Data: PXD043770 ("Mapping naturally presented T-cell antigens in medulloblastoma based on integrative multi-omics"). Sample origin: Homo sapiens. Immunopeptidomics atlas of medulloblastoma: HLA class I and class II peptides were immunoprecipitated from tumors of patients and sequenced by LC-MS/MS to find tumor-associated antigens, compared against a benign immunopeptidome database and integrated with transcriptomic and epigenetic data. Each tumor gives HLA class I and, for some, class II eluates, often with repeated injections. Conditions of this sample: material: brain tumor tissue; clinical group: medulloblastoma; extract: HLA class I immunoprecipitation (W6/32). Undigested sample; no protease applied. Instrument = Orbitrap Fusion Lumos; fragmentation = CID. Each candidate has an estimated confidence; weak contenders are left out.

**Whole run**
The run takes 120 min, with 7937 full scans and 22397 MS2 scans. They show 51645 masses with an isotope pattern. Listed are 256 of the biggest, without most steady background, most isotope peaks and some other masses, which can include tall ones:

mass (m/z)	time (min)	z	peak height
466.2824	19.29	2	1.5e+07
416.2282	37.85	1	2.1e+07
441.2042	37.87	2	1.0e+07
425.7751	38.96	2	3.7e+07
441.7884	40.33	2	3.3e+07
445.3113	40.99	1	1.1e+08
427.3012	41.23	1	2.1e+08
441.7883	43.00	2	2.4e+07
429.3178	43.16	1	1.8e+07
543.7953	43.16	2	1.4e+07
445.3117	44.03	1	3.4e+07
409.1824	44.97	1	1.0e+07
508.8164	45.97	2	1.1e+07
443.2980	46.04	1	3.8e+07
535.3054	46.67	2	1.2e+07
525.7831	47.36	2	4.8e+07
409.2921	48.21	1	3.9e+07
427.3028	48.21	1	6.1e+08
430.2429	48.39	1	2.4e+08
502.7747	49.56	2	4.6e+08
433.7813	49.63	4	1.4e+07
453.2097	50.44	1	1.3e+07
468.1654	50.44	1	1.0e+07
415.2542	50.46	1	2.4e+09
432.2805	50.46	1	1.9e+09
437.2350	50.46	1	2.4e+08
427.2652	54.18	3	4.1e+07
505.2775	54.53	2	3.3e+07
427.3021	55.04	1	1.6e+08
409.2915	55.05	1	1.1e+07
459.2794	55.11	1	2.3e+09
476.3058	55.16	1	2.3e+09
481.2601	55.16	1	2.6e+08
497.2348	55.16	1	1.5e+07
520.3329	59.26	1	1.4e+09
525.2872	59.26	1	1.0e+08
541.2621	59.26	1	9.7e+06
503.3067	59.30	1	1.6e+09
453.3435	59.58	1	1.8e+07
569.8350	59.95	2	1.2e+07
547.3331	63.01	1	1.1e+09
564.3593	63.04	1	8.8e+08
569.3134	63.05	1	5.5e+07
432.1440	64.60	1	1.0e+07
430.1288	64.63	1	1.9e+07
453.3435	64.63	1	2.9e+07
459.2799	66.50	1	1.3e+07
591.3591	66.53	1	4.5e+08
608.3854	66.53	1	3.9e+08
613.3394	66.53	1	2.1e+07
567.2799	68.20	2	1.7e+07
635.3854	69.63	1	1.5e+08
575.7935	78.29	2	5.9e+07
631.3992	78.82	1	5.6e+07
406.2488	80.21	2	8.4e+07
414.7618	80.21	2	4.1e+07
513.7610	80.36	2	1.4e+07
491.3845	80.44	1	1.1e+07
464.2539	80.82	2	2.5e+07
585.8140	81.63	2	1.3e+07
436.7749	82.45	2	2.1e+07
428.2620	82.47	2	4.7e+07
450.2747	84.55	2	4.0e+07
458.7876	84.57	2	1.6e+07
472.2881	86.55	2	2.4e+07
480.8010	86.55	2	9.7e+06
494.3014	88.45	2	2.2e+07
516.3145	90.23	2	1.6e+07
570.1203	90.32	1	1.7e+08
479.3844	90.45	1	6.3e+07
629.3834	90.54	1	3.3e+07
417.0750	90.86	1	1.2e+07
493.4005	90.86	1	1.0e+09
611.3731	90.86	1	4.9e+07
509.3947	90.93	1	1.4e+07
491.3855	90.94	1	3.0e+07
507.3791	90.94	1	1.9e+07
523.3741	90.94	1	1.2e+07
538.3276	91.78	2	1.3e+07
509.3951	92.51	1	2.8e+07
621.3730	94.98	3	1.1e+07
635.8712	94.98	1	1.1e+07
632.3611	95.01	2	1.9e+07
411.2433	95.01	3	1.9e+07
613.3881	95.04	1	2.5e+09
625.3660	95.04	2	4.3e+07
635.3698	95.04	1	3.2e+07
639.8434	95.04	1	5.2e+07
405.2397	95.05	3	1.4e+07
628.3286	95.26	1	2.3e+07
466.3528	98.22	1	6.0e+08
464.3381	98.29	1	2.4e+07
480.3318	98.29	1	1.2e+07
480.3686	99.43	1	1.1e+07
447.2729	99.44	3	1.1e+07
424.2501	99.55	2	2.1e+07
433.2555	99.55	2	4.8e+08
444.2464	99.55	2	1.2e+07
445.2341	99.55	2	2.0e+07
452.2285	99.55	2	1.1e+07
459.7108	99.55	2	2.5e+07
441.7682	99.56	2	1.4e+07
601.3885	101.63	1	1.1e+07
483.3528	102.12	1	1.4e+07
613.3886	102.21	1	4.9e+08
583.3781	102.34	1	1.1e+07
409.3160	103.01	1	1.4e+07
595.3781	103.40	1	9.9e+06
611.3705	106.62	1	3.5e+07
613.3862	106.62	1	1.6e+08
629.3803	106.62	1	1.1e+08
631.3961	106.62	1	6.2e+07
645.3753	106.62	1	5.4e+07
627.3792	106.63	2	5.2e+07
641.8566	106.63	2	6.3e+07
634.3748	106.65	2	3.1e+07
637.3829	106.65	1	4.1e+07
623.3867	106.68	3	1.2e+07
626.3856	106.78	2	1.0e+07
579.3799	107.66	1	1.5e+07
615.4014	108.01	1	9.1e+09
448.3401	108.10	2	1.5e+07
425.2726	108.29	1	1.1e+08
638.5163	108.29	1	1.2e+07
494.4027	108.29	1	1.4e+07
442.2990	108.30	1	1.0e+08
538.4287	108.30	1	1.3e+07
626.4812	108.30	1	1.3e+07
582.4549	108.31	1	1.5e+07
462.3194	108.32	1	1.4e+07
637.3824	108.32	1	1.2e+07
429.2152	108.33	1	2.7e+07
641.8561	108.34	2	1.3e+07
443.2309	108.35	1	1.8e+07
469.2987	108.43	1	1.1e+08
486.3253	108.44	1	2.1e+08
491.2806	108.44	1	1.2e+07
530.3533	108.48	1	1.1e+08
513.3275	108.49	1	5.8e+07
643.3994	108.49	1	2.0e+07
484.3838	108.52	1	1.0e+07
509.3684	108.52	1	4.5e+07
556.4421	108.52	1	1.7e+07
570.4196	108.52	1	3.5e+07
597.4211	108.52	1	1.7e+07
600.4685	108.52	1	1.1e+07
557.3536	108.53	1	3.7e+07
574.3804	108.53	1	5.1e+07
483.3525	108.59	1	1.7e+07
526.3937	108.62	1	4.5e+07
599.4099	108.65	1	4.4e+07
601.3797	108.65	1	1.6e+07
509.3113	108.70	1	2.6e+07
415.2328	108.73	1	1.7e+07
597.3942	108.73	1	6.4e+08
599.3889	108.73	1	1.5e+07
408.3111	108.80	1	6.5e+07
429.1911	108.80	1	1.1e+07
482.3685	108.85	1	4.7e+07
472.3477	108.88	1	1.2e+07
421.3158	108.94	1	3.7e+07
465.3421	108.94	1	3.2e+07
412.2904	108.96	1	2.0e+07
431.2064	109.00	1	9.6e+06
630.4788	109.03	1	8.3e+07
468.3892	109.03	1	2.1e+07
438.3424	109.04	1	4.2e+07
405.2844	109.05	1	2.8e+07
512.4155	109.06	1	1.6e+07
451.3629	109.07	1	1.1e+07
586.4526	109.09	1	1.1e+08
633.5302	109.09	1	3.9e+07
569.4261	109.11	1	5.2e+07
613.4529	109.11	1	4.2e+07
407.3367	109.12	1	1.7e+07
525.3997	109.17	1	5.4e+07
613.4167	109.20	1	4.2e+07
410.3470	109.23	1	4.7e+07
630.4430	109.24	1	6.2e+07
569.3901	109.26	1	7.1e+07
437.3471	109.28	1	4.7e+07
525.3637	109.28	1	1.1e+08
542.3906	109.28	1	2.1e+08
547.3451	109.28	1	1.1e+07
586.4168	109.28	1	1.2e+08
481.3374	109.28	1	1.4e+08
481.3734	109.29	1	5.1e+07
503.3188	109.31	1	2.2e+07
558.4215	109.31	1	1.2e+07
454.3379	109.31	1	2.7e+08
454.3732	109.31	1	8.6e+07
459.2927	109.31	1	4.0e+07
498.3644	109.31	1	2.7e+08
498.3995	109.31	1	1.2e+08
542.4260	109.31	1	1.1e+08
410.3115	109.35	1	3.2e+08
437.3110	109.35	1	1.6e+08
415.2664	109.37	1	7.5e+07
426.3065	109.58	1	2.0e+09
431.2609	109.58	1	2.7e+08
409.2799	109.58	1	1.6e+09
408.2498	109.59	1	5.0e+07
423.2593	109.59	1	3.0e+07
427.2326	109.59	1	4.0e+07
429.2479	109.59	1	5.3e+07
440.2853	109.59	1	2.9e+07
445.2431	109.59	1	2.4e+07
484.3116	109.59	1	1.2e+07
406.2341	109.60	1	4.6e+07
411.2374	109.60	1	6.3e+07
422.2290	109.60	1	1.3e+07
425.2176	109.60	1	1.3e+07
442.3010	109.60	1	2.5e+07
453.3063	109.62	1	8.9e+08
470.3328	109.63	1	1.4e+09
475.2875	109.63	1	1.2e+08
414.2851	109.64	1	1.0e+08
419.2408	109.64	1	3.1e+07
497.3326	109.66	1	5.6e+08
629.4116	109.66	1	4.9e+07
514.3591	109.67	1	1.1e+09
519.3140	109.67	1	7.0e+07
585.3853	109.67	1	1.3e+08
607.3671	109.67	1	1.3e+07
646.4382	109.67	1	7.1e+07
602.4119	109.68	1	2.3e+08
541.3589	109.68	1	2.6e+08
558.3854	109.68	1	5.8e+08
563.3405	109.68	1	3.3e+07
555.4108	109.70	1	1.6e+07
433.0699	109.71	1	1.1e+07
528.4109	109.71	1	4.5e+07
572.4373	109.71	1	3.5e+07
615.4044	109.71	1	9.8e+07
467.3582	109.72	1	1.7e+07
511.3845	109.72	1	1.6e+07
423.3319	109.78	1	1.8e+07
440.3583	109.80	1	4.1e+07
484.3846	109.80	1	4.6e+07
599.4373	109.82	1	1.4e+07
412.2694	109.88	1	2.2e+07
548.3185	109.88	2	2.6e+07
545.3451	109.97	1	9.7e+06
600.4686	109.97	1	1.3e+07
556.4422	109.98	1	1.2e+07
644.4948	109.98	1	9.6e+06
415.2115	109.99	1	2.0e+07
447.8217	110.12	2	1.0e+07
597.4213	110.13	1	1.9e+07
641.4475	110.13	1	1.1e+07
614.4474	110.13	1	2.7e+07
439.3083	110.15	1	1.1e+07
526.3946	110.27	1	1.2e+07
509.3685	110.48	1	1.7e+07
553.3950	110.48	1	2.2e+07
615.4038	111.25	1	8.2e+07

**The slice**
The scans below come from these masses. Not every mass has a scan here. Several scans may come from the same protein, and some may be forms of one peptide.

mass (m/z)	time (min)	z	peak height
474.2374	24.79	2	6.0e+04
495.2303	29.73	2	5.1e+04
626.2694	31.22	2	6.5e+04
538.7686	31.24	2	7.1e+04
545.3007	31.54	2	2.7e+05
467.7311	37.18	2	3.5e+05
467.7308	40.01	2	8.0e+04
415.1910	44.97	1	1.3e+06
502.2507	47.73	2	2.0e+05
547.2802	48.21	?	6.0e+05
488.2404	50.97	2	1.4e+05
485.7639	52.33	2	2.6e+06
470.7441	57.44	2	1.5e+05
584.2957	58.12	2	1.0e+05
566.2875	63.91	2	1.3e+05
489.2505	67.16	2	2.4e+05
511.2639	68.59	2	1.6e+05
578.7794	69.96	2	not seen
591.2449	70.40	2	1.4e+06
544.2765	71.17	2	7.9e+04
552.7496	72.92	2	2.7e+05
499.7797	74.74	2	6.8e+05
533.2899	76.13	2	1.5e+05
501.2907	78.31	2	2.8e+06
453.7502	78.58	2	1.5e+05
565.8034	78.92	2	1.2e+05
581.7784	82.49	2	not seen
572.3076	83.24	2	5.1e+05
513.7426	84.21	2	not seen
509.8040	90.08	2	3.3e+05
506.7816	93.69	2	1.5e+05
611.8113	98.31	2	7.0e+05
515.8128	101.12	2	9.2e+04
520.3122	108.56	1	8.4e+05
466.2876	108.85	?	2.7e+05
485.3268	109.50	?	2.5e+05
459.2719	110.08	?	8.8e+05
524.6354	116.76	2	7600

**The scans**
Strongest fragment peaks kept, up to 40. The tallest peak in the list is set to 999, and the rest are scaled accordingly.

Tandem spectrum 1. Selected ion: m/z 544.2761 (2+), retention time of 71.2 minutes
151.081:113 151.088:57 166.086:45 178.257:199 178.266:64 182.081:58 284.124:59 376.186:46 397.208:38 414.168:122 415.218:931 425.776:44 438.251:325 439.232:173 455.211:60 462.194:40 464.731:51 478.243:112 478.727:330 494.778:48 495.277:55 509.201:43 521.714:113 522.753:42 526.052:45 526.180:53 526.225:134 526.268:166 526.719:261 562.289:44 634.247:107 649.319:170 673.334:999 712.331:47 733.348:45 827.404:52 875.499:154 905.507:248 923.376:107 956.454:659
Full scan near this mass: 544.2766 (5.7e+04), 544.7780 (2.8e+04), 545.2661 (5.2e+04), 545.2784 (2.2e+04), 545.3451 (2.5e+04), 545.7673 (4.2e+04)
Possible sequences: {"KYFSFPGEL": "99%"}
Protein: Excitatory amino acid transporter 1 (SLC1A3, P43003) (or a close relative)
Fragment matches: [(284.124, "int(PGE)"), (397.208, "y4-H2O"), (415.218, "y4"), (439.232, "b3"), (478.727, "b8^2"), (526.268, "b4"), (562.289, "y5"), (649.319, "y6"), (673.334, "b5"), (827.404, "b7"), (956.454, "b8")]

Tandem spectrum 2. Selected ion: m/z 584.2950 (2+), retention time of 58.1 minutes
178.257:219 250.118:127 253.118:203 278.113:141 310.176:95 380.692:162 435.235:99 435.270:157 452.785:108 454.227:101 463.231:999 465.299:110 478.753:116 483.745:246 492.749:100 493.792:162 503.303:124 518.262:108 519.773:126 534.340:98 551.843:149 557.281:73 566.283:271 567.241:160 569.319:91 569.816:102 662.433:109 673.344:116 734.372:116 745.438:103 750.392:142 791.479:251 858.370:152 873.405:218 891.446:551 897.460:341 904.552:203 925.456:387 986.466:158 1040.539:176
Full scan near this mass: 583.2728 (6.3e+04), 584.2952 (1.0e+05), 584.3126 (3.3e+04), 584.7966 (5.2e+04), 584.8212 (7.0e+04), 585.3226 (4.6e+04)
Possible sequences: {"ELPKHYFSF": "90%"}
Protein: NF-kappa-B inhibitor-interacting Ras-like protein 1 (NKIRAS1, Q9NYS0)
Fragment matches: [(253.118, "y2"), (454.227, "y7-H2O^2"), (463.231, "y7^2"), (492.749, "b8-H2O^2"), (519.773, "y8^2"), (673.344, "int(PKHYF)"), (750.392, "b6-H2O"), (897.460, "b7-H2O"), (925.456, "y7")]

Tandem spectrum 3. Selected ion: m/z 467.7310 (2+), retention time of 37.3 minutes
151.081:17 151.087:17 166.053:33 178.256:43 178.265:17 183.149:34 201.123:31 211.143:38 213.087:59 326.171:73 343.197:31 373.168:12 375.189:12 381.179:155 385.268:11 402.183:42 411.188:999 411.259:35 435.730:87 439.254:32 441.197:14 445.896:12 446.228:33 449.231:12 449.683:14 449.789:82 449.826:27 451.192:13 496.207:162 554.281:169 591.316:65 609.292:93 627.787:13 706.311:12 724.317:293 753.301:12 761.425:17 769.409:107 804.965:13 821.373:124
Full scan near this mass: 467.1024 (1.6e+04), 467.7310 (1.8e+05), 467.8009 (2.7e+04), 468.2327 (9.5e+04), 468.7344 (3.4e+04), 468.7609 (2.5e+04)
Possible sequences: {"LPDIDSKM[+15.9949]": "99%"}
Protein: Protein unc-93 homolog B1 (UNC93B1, Q9H1C4)
Fragment matches: [(166.053, "y1"), (183.149, "a2"), (211.143, "b2"), (213.087, "int(PD)"), (326.171, "b3"), (381.179, "y3"), (402.183, "y7-H2O^2"), (411.188, "y7^2"), (411.259, "a4"), (435.730, "precursor-CH4SO^2"), (439.254, "b4"), (441.197, "int(PDID)"), (496.207, "y4"), (554.281, "b5"), (609.292, "y5"), (706.311, "y6-H2O"), (724.317, "y6"), (769.409, "b7"), (821.373, "y7")]

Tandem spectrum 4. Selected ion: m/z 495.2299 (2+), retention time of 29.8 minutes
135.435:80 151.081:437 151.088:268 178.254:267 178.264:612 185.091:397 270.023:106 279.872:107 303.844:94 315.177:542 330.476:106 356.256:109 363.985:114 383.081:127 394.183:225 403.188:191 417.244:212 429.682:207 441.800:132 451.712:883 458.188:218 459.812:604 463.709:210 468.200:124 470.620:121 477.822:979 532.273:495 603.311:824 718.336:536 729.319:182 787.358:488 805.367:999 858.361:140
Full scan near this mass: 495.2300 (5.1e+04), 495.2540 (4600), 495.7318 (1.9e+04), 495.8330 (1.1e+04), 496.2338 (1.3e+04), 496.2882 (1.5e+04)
Possible sequences: {"SPSDADREL": "99%"}
Protein: [F-actin]-monooxygenase MICAL3 (MICAL3, Q7RTP6)
Fragment matches: [(185.091, "b2"), (394.183, "y7-H2O^2"), (403.188, "y7^2"), (417.244, "y3"), (429.682, "b8^2"), (451.712, "y8^2"), (458.188, "b5"), (532.273, "y4"), (603.311, "y5"), (718.336, "y6"), (729.319, "b7"), (787.358, "y7-H2O"), (805.367, "y7"), (858.361, "b8")]

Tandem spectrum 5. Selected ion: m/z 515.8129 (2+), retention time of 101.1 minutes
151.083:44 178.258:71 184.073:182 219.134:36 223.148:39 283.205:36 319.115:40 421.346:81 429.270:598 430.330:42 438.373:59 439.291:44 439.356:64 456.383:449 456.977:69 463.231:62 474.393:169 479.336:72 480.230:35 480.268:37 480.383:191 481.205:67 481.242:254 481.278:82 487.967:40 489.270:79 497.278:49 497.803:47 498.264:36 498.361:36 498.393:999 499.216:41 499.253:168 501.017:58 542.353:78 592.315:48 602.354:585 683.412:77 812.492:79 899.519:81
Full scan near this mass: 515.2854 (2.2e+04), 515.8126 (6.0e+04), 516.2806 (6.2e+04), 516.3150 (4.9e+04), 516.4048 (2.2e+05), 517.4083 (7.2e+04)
Possible sequences: {"VFIELPLSI": "99%"}
Protein: Integrin alpha-7 (ITGA7, Q13683)
Fragment matches: [(219.134, "y2"), (429.270, "y4"), (489.270, "b4"), (542.353, "y5"), (602.354, "b5"), (812.492, "b7"), (899.519, "b8")]

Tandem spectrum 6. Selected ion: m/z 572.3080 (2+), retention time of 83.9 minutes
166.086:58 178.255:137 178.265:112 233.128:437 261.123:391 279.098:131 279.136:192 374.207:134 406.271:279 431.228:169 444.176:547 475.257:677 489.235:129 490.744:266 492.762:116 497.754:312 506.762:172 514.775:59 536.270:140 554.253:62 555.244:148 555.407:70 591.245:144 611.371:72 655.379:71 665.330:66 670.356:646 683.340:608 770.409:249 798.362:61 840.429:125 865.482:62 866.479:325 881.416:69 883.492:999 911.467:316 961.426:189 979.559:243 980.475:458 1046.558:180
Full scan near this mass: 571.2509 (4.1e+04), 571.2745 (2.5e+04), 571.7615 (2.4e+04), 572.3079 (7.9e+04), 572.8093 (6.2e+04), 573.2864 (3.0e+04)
Possible sequences: {"PYLDKFFTL": "99%"}
Protein: Dedicator of cytokinesis protein 6 (DOCK6, Q96HP0)
Fragment matches: [(233.128, "a2"), (261.123, "b2"), (374.207, "b3"), (489.235, "b4"), (497.754, "b8-H2O^2"), (506.762, "b8^2"), (514.775, "y8-H2O^2"), (655.379, "y5"), (770.409, "y6"), (865.482, "y7-H2O"), (883.492, "y7"), (911.467, "b7"), (1046.558, "y8")]

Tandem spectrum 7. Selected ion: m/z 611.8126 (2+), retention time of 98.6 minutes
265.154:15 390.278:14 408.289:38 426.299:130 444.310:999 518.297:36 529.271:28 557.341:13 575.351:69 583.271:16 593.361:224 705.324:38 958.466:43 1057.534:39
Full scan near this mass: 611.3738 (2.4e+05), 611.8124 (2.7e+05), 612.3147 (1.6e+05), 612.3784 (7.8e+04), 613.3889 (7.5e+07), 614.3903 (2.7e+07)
Possible sequences: {"FPDFPTPGVVF": "90%"}
Protein: Adenine phosphoribosyltransferase (APRT, P07741)
Fragment matches: [(265.154, "y2"), (518.297, "y5"), (705.324, "b6"), (958.466, "b9"), (1057.534, "b10")]

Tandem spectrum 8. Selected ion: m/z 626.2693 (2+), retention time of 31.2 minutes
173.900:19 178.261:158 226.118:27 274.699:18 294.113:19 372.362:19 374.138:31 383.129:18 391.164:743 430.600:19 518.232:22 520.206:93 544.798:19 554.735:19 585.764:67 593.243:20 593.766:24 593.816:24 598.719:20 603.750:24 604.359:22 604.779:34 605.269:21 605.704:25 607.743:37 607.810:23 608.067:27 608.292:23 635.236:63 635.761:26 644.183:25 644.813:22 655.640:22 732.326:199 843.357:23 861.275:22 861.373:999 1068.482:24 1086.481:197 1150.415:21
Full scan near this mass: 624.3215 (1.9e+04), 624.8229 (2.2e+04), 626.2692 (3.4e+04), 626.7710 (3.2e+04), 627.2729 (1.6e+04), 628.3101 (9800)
Possible sequences: {"HPPDAVDEPQM[+15.9949]": "99%"}
Protein: DNA (cytosine-5)-methyltransferase 1 (DNMT1, P26358)
Fragment matches: [(226.118, "int(PQ)"), (294.113, "y2"), (374.138, "y3-NH3"), (391.164, "y3"), (518.232, "b5"), (520.206, "y4"), (635.236, "y5"), (732.326, "b7"), (843.357, "b8-H2O"), (861.373, "b8"), (1068.482, "b10-H2O"), (1086.481, "b10")]

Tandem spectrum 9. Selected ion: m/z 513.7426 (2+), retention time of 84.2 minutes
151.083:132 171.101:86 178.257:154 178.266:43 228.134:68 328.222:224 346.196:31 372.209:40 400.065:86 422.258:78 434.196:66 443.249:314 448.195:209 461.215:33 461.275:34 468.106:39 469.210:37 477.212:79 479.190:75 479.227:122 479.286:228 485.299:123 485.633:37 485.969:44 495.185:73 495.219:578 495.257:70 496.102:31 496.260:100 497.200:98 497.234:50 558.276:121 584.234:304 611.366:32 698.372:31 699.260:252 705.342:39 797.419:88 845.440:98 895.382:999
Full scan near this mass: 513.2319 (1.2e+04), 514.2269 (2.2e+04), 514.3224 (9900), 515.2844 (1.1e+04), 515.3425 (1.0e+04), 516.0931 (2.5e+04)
Possible sequences: {"SSFFDDPVL": "99%"}
Protein: Cyclic AMP-responsive element-binding protein 3-like protein 1 (CREB3L1, Q96BA8)
Fragment matches: [(328.222, "y3"), (443.249, "y4"), (469.210, "b4"), (497.200, "int(SFFD)"), (558.276, "y5"), (584.234, "b5"), (699.260, "b6"), (705.342, "y6"), (895.382, "b8")]

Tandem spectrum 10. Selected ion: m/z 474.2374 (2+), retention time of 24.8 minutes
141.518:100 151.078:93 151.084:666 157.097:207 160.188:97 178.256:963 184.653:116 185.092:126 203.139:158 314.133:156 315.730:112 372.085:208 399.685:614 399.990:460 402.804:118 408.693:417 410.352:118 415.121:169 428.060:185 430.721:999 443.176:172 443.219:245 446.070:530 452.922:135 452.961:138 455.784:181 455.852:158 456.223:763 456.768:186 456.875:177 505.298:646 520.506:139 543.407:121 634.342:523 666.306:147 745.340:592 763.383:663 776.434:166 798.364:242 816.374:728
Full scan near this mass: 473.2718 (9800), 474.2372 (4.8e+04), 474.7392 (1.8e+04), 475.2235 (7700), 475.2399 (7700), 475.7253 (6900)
Possible sequences: {"SPEESSKAL": "99%"}
Protein: Protein IMPACT (IMPACT, Q9P2X3)
Fragment matches: [(157.097, "a2"), (185.092, "b2"), (203.139, "y2"), (314.133, "b3"), (399.685, "b8-H2O^2"), (408.693, "b8^2"), (430.721, "y8^2"), (443.176, "b4"), (505.298, "y5"), (634.342, "y6"), (745.340, "b7"), (763.383, "y7"), (798.364, "b8-H2O"), (816.374, "b8")]

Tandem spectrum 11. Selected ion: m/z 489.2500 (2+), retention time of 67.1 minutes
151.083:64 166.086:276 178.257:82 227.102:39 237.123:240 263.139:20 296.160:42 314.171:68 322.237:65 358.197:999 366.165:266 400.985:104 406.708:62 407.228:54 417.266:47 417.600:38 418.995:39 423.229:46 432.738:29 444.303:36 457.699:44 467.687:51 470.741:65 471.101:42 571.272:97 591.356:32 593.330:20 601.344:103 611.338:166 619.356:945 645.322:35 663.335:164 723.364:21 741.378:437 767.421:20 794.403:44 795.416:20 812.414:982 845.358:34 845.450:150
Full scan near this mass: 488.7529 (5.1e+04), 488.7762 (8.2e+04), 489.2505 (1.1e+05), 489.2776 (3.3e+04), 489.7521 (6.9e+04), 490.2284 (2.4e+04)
Possible sequences: {"LPSSGEGLAF": "90%"}
Protein: Heme oxygenase 1 (HMOX1, P09601)
Fragment matches: [(166.086, "y1"), (237.123, "y2"), (407.228, "y4"), (571.272, "b6"), (723.364, "b8-H2O"), (741.378, "b8"), (794.403, "b9-H2O"), (812.414, "b9")]

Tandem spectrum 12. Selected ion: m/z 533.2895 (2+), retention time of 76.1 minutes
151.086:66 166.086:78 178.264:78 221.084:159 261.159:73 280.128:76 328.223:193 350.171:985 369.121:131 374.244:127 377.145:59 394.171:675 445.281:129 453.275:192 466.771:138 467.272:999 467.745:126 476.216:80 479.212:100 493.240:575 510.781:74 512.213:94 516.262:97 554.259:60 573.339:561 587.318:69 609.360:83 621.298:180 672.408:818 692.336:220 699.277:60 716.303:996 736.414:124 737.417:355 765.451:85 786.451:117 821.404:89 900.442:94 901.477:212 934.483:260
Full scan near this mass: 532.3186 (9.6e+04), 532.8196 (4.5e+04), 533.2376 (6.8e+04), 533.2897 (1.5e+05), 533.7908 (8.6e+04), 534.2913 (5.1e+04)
Possible sequences: {"IFIAQVNNF": "99%"}
Protein: Excitatory amino acid transporter 1 (SLC1A3, P43003)
Fragment matches: [(166.086, "y1"), (261.159, "b2"), (280.128, "y2"), (374.244, "b3"), (377.145, "y3-NH3"), (394.171, "y3"), (445.281, "b4"), (476.216, "y4-NH3"), (493.240, "y4"), (573.339, "b5"), (621.298, "y5"), (672.408, "b6"), (692.336, "y6"), (786.451, "b7")]

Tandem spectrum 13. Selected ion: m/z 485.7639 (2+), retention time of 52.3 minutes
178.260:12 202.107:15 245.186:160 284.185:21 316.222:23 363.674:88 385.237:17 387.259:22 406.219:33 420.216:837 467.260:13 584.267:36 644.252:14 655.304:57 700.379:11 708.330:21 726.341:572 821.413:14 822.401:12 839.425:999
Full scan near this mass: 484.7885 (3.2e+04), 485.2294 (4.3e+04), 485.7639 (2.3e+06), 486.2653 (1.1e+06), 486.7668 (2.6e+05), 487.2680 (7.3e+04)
Possible sequences: {"TPEQQAAIL": "98%"}
Protein: Interferon regulatory factor 9 (IRF9, Q00978)
Fragment matches: [(245.186, "y2"), (316.222, "y3"), (387.259, "y4"), (584.267, "b5"), (655.304, "b6"), (708.330, "b7-H2O"), (726.341, "b7"), (821.413, "b8-H2O"), (822.401, "b8-NH3"), (839.425, "b8")]

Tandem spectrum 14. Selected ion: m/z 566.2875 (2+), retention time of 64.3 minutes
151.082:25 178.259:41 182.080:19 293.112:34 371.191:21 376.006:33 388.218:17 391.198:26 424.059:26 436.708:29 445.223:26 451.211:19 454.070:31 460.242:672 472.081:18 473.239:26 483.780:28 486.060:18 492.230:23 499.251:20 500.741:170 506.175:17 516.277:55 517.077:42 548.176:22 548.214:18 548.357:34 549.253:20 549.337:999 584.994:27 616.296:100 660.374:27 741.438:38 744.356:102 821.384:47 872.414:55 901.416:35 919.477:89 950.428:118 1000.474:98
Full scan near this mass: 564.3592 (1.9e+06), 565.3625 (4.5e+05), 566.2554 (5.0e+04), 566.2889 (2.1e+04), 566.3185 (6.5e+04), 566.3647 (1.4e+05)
Possible sequences: {"FPEEIQQQI": "90%"}
Protein: AP-3 complex subunit sigma-2 (AP3S2, P59780)
Fragment matches: [(371.191, "y3-NH3"), (388.218, "y3"), (499.251, "y4-NH3"), (516.277, "y4"), (616.296, "b5"), (744.356, "b6"), (872.414, "b7"), (1000.474, "b8")]

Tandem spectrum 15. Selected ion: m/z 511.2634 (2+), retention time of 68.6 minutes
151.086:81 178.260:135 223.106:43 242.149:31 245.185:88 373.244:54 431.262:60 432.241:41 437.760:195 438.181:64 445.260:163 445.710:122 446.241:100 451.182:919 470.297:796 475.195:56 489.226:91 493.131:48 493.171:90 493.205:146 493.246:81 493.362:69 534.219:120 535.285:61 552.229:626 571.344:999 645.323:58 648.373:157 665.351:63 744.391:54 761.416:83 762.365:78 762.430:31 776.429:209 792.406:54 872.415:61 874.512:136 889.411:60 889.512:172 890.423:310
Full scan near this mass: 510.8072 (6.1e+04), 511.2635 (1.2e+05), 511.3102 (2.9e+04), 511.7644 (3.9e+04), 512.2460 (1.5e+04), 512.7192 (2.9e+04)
Possible sequences: {"SYAETPLQL": "99%"}
Protein: Ankyrin repeat and BTB/POZ domain-containing protein 2 (ABTB2, Q8N961)
Fragment matches: [(223.106, "a2"), (242.149, "y2-H2O"), (373.244, "y3"), (451.182, "b4"), (470.297, "y4"), (534.219, "b5-H2O"), (552.229, "b5"), (571.344, "y5"), (762.365, "b7"), (872.415, "b8-H2O"), (890.423, "b8")]

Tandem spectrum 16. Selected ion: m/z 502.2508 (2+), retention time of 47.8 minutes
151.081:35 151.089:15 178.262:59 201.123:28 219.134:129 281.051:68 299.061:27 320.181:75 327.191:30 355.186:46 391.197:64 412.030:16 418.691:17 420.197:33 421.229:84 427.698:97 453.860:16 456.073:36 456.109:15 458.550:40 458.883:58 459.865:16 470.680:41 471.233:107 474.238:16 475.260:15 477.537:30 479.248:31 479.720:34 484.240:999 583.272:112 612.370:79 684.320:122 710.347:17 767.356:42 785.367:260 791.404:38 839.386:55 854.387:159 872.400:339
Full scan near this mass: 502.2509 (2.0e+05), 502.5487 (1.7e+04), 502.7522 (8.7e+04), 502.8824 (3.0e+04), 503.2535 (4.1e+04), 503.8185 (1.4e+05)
Possible sequences: {"IPDQETTSL": "99%"}
Protein: Histone-lysine N-methyltransferase 2A (KMT2A, Q03164)
Fragment matches: [(201.123, "y2-H2O"), (219.134, "y2"), (320.181, "y3"), (421.229, "y4"), (583.272, "b5"), (684.320, "b6"), (767.356, "b7-H2O"), (785.367, "b7"), (854.387, "b8-H2O"), (872.400, "b8")]

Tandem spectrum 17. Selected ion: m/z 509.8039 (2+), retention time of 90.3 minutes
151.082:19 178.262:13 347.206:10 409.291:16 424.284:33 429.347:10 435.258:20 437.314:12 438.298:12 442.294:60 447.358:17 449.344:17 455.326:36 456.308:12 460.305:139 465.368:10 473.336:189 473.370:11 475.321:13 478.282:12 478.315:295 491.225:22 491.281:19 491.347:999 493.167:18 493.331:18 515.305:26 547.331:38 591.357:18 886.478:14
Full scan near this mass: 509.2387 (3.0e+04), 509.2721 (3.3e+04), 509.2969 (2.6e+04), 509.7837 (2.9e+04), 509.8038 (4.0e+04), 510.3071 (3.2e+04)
Possible sequences: no peptide assigned

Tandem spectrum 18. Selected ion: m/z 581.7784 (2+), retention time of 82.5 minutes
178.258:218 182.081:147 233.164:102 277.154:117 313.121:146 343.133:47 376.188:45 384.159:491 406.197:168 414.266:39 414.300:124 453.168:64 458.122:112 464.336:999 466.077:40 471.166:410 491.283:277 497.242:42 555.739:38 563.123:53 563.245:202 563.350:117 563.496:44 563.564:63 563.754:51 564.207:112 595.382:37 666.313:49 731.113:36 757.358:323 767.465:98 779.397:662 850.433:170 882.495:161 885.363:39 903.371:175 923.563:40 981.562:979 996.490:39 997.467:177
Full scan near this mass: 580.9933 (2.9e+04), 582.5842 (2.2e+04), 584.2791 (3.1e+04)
Possible sequences: {"IYEPYLAM[+15.9949]F": "99%"}
Protein: Transient receptor potential cation channel subfamily M member 8 (TRPM8, Q7Z2W7)
Fragment matches: [(277.154, "b2"), (313.121, "y2"), (384.159, "y3"), (406.197, "b3"), (497.242, "y4"), (666.313, "b5"), (757.358, "y6"), (779.397, "b6"), (850.433, "b7"), (997.467, "b8")]

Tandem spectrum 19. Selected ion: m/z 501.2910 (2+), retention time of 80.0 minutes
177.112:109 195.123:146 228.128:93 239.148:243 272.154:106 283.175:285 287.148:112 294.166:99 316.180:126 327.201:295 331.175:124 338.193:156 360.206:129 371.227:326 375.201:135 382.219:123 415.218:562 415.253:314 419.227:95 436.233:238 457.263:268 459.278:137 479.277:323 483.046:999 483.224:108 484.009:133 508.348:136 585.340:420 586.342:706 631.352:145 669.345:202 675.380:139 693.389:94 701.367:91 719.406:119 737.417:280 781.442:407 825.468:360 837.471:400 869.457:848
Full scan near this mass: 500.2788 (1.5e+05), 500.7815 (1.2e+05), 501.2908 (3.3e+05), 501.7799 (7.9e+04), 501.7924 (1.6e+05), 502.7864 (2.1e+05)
Possible sequences: {"GPKM[+15.9949]LVDLL": "30%"}
Protein: Olfactory receptor 5W2 (OR5W2, Q8NH69) (or a close relative), if the peptide is right
Fragment matches: [(272.154, "b5^2"), (283.175, "b3"), (360.206, "y3"), (415.253, "y7-H2O^2"), (459.278, "y4"), (693.389, "b7-CH4SO"), (719.406, "y6")]

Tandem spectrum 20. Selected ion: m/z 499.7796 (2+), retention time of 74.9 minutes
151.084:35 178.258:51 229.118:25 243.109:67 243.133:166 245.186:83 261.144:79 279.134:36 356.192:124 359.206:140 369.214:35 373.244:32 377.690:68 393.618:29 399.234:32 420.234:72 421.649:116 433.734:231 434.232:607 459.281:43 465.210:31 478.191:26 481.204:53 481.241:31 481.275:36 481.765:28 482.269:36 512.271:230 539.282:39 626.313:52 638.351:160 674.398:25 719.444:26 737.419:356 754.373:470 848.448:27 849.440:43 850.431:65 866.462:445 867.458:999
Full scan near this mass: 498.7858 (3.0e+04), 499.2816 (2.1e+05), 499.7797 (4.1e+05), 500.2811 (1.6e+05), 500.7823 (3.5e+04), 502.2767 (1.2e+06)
Possible sequences: {"LPDSVNQLL": "98%"}
Protein: Transmembrane protein 214 (TMEM214, Q6NUQ4)
Fragment matches: [(245.186, "y2"), (356.192, "int(NQL)"), (373.244, "y3"), (512.271, "b5"), (626.313, "b6"), (754.373, "b7"), (849.440, "b8-H2O"), (850.431, "b8-NH3"), (867.458, "b8")]

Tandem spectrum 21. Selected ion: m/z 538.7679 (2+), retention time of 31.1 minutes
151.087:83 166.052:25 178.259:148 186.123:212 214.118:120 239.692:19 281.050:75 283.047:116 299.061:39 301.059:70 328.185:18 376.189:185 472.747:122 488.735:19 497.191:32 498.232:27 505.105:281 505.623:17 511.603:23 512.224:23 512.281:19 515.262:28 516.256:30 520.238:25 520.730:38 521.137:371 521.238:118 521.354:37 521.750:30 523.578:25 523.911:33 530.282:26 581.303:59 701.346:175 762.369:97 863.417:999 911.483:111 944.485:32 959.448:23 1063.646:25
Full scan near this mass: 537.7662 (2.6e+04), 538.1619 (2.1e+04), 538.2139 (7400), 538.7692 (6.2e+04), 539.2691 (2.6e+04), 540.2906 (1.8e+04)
Possible sequences: {"NVTKEEPLM[+15.9949]": "99%"}
Protein: RNA polymerase II-associated protein 1 (RPAP1, Q9BWH6)
Fragment matches: [(166.052, "y1"), (186.123, "a2"), (214.118, "b2"), (376.189, "y3"), (701.346, "b6"), (762.369, "y6"), (863.417, "y7"), (911.483, "b8")]

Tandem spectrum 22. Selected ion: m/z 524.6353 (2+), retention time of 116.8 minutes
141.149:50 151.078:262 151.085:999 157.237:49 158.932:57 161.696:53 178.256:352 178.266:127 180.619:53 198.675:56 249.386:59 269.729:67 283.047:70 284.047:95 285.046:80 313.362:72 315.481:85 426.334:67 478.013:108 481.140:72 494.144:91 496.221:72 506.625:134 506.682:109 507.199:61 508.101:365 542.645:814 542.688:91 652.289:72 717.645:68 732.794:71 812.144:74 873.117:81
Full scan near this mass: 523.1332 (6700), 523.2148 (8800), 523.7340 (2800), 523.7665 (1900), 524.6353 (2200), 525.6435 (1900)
Possible sequences: not identified

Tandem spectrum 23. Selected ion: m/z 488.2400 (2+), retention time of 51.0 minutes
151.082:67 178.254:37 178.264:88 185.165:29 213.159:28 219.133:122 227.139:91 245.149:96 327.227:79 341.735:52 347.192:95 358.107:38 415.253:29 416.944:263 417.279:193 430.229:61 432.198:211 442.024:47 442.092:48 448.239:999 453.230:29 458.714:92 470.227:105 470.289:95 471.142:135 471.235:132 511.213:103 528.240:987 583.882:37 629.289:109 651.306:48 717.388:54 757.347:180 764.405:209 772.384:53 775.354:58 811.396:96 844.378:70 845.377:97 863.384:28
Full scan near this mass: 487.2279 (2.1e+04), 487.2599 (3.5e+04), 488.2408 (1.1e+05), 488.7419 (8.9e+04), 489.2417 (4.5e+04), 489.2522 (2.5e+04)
Possible sequences: {"NANDITQSL": "90%", "GNVEGATQSL": "10%"}
Another sequence also explains some of the peaks.
Protein: Macrophage scavenger receptor types I and II (MSR1, P21757)
Fragment matches (top candidate): [(219.133, "y2"), (347.192, "y3"), (430.229, "y4-H2O"), (448.239, "y4"), (511.213, "b5-NH3"), (528.240, "b5"), (629.289, "b6"), (757.347, "b7"), (772.384, "y7-H2O"), (844.378, "b8")]

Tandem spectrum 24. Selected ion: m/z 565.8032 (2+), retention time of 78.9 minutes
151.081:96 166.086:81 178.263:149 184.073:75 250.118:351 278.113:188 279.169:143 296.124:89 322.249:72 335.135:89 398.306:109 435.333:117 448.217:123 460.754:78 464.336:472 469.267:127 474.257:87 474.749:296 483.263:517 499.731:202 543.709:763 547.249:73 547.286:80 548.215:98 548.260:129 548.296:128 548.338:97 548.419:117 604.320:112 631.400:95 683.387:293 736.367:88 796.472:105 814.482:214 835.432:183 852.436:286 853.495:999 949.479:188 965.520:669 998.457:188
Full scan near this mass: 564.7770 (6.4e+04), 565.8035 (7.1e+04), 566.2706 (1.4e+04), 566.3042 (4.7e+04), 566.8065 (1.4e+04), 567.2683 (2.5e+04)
Possible sequences: {"NYGLRTFLF": "99%"}
Protein: Dedicator of cytokinesis protein 6 (DOCK6, Q96HP0)
Fragment matches: [(166.086, "y1"), (250.118, "a2"), (278.113, "b2"), (279.169, "y2"), (335.135, "b3"), (448.217, "b4"), (474.257, "b8-H2O^2"), (474.749, "b8-NH3^2"), (483.263, "b8^2"), (604.320, "b5"), (683.387, "y5"), (796.472, "y6"), (852.436, "b7"), (853.495, "y7"), (965.520, "b8")]

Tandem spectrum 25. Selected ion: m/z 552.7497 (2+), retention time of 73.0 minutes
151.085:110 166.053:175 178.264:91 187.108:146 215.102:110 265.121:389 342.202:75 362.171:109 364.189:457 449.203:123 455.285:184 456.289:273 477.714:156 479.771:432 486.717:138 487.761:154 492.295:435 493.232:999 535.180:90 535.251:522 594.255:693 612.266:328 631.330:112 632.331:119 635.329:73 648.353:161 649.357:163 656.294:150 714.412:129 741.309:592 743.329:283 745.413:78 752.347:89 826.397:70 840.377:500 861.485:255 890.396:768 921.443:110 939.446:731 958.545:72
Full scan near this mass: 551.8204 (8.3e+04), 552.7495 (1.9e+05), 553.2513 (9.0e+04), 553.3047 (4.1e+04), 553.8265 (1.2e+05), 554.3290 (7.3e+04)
Possible sequences: {"DVFSYEVVM[+15.9949]": "99%"}
Protein: NADPH oxidase 2 (CYBB, P04839)
Fragment matches: [(166.053, "y1"), (187.108, "a2"), (215.102, "b2"), (265.121, "y2"), (362.171, "b3"), (364.189, "y3"), (449.203, "b4"), (493.232, "y4"), (594.255, "b5-H2O"), (612.266, "b5"), (656.294, "y5"), (741.309, "b6"), (743.329, "y6"), (826.397, "y7-CH4SO"), (840.377, "b7"), (890.396, "y7"), (921.443, "b8-H2O"), (939.446, "b8")]

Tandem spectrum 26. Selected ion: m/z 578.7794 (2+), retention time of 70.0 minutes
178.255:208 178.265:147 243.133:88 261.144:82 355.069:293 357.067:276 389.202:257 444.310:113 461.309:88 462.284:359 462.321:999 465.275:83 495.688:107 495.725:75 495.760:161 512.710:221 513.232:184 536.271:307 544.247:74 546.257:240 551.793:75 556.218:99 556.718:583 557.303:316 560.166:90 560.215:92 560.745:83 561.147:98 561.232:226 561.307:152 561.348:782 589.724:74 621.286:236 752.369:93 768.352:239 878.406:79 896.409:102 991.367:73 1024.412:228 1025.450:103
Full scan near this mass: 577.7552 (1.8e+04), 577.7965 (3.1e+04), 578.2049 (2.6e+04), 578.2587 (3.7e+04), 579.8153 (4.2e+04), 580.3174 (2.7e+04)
Possible sequences: {"LYENTFQEL": "99%"}
Protein: Protein ITPRID2 (ITPRID2, P28290)
Fragment matches: [(243.133, "y2-H2O"), (261.144, "y2"), (389.202, "y3"), (536.271, "y4"), (621.286, "b5"), (768.352, "b6"), (878.406, "b7-H2O"), (896.409, "b7"), (1025.450, "b8")]

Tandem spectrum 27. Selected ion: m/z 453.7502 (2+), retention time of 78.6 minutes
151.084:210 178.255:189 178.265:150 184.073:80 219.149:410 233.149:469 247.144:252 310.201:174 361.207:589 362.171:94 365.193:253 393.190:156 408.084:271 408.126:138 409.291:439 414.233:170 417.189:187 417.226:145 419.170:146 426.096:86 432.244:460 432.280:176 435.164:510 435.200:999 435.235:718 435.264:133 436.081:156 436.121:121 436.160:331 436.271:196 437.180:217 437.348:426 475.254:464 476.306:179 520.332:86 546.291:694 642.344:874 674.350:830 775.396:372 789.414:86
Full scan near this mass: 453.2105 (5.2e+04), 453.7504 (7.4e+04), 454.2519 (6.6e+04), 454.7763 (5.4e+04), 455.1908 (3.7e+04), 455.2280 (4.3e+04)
Possible sequences: {"VFDLAQTL": "99%"}
Protein: Guanine nucleotide exchange factor VAV3 (VAV3, Q9UKW4)
Fragment matches: [(219.149, "a2"), (233.149, "y2"), (247.144, "b2"), (361.207, "y3"), (362.171, "b3"), (414.233, "y4-H2O"), (432.244, "y4"), (475.254, "b4"), (546.291, "b5"), (642.344, "y6-H2O"), (674.350, "b6"), (775.396, "b7"), (789.414, "y7-H2O")]

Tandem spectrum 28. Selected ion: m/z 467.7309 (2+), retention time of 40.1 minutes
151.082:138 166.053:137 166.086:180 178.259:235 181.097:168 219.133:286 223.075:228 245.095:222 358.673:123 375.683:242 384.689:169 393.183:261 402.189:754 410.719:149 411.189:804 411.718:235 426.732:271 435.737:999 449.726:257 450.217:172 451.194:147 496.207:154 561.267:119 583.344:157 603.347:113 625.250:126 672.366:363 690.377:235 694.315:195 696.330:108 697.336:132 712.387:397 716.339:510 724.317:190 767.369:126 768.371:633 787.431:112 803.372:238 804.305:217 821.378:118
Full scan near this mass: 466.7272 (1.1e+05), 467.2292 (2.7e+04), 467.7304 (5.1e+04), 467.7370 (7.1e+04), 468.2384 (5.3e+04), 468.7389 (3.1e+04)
Possible sequences: {"LPVTTAEGM[+15.9949]": "99%"}
Protein: Histone H1.10 (H1-10, Q92522)
Fragment matches: [(166.053, "y1"), (223.075, "y2"), (583.344, "b6"), (625.250, "y6"), (712.387, "b7"), (724.317, "y7"), (821.378, "y8")]

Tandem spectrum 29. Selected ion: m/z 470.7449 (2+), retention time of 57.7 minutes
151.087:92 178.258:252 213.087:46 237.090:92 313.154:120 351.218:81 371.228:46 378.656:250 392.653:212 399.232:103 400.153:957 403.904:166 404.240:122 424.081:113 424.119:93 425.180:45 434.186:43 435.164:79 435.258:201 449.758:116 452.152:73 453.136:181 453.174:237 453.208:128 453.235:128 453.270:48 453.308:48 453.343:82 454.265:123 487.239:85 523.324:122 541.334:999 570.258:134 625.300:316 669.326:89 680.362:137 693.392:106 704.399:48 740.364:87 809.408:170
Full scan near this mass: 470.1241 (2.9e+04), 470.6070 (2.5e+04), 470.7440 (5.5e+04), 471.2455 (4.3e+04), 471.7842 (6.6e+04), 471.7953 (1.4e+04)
Possible sequences: {"TVAVGLYAM[+15.9949]": "99%"}
Protein: Heme oxygenase 1 (HMOX1, P09601)
Fragment matches: [(237.090, "y2"), (371.228, "b4"), (400.153, "y3"), (523.324, "b6-H2O"), (541.334, "b6"), (570.258, "y5"), (669.326, "y6"), (704.399, "b7"), (740.364, "y7")]

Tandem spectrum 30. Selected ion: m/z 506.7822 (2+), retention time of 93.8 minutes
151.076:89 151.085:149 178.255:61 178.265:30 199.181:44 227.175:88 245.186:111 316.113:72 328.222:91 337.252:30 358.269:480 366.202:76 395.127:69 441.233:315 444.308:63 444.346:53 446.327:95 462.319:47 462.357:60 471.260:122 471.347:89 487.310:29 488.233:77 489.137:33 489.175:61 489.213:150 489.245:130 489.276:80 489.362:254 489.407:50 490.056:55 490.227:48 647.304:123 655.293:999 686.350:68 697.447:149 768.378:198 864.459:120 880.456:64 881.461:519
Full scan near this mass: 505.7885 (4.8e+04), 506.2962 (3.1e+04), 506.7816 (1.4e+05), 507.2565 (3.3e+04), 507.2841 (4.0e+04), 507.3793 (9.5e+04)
Possible sequences: {"DAEPLEIIL": "90%", "AEDIPELLL": "5%"}
Another sequence also explains some of the peaks.
Protein: NHP2-like protein 1 (SNU13, P55769)
Fragment matches (top candidate): [(227.175, "y2-H2O"), (245.186, "y2"), (316.113, "b3"), (358.269, "y3"), (487.310, "y4"), (655.293, "b6"), (697.447, "y6"), (768.378, "b7"), (881.461, "b8")]

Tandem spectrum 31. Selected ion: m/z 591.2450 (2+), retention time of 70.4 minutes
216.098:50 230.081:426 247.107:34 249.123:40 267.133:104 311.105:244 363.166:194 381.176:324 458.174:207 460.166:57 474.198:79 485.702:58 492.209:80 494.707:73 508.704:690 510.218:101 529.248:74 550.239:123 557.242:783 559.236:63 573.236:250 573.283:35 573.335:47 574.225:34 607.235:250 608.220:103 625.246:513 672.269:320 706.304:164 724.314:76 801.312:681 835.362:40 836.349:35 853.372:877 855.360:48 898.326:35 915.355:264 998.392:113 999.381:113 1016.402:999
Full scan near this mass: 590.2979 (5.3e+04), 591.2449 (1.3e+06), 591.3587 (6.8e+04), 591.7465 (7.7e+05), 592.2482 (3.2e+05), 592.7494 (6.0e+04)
Possible sequences: {"YM[+15.9949]FVDENTF": "99%"}
Protein: Retrotransposon Gag-like protein 8A (RTL8A, Q9BWD3) (or a close relative)
Fragment matches: [(216.098, "int(NT)"), (247.107, "b2-CH4SO"), (249.123, "y2-H2O"), (267.133, "y2"), (311.105, "b2"), (363.166, "y3-H2O"), (381.176, "y3"), (458.174, "b3"), (460.166, "int(DENT)"), (492.209, "y4-H2O"), (510.218, "y4"), (529.248, "a4"), (557.242, "b4"), (607.235, "y5-H2O"), (608.220, "y5-NH3"), (625.246, "y5"), (672.269, "b5"), (706.304, "y6-H2O"), (724.314, "y6"), (801.312, "b6"), (853.372, "y7-H2O"), (898.326, "b7-NH3"), (915.355, "b7"), (998.392, "b8-H2O"), (999.381, "b8-NH3"), (1016.402, "b8")]

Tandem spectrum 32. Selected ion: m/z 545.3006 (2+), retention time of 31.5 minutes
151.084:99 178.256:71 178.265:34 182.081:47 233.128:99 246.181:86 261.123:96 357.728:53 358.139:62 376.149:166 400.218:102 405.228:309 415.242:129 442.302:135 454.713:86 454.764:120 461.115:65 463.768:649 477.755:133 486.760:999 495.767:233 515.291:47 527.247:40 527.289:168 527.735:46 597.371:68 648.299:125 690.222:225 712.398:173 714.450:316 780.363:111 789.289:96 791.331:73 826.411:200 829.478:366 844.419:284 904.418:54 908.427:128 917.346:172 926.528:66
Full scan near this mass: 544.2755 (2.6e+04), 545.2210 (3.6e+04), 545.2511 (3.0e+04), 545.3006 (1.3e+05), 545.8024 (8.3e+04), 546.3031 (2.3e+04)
Possible sequences: {"YPDGSKPVKV": "99%"}
Protein: Transgelin (TAGLN, Q01995)
Fragment matches: [(233.128, "a2"), (246.181, "y2"), (261.123, "b2"), (357.728, "y7^2"), (358.139, "b3-H2O"), (376.149, "b3"), (415.242, "y8^2"), (442.302, "y4"), (454.764, "y9-H2O^2"), (463.768, "y9^2"), (477.755, "b9-H2O^2"), (486.760, "b9^2"), (648.299, "b6"), (714.450, "y7"), (826.411, "b8-H2O"), (829.478, "y8"), (844.419, "b8"), (926.528, "y9")]

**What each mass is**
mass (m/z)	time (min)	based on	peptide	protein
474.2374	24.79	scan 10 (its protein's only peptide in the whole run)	SPEESSKAL	IMPACT (rests on one peptide)
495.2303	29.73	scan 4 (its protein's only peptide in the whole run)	SPSDADREL	MICAL3 (rests on one peptide)
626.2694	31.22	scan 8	HPPDAVDEPQM[+15.9949]	DNMT1
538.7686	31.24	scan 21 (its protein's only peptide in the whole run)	NVTKEEPLM[+15.9949]	RPAP1 (rests on one peptide)
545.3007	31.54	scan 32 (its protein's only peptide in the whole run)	YPDGSKPVKV	TAGLN (rests on one peptide)
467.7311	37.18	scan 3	LPDIDSKM[+15.9949]	UNC93B1
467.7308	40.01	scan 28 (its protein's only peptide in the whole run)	LPVTTAEGM[+15.9949]	H1-10 (rests on one peptide)
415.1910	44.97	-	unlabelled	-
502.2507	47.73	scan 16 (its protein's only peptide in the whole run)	IPDQETTSL	KMT2A (rests on one peptide)
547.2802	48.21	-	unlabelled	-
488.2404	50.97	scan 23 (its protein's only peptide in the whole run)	NANDITQSL	MSR1 (rests on one peptide)
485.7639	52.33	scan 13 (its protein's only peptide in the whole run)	TPEQQAAIL	IRF9 (rests on one peptide)
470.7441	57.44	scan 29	TVAVGLYAM[+15.9949]	HMOX1
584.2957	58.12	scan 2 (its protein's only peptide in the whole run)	ELPKHYFSF	NKIRAS1 (rests on one peptide)
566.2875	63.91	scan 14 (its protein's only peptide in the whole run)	FPEEIQQQI	AP3S2 (rests on one peptide)
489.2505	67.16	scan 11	LPSSGEGLAF	HMOX1
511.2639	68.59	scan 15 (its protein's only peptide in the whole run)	SYAETPLQL	ABTB2 (rests on one peptide)
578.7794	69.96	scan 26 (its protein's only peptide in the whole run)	LYENTFQEL	ITPRID2 (rests on one peptide)
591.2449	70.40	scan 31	YM[+15.9949]FVDENTF	RTL8A (or a close relative)
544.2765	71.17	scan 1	KYFSFPGEL	SLC1A3 (or a close relative)
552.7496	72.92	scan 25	DVFSYEVVM[+15.9949]	CYBB
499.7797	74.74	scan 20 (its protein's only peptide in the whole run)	LPDSVNQLL	TMEM214 (rests on one peptide)
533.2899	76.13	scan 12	IFIAQVNNF	SLC1A3
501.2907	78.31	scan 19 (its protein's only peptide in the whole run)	GPKM[+15.9949]LVDLL (only a guess)	OR5W2 (or a close relative), if the peptide is right (rests on one peptide)
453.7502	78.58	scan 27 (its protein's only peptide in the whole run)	VFDLAQTL	VAV3 (rests on one peptide)
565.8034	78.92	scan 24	NYGLRTFLF	DOCK6
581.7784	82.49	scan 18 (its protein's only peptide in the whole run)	IYEPYLAM[+15.9949]F	TRPM8 (rests on one peptide)
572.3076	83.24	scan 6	PYLDKFFTL	DOCK6
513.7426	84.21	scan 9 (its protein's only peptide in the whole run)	SSFFDDPVL	CREB3L1 (rests on one peptide)
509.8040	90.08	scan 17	unlabelled	-
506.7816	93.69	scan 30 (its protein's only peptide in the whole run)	DAEPLEIIL	SNU13 (rests on one peptide)
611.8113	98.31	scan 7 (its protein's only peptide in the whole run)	FPDFPTPGVVF	APRT (rests on one peptide)
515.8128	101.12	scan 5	VFIELPLSI	ITGA7
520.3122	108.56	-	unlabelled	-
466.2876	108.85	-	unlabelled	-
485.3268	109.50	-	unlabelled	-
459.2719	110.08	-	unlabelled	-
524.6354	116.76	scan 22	unlabelled	-

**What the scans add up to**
- Scans 1 and 12: 2 peptides of Excitatory amino acid transporter 1 (SLC1A3, P43003). These scans cover residues 79-87 and 411-419 of its 542 residues. 1 of the peptides could also come from a close relative.
- Scans 6 and 24: 2 peptides of Dedicator of cytokinesis protein 6 (DOCK6, Q96HP0). These scans cover residues 722-730 and 1844-1852 of its 2047 residues.
- Scans 11 and 29: 2 peptides of Heme oxygenase 1 (HMOX1, P09601). These scans cover residues 157-166 and 280-288 of its 288 residues.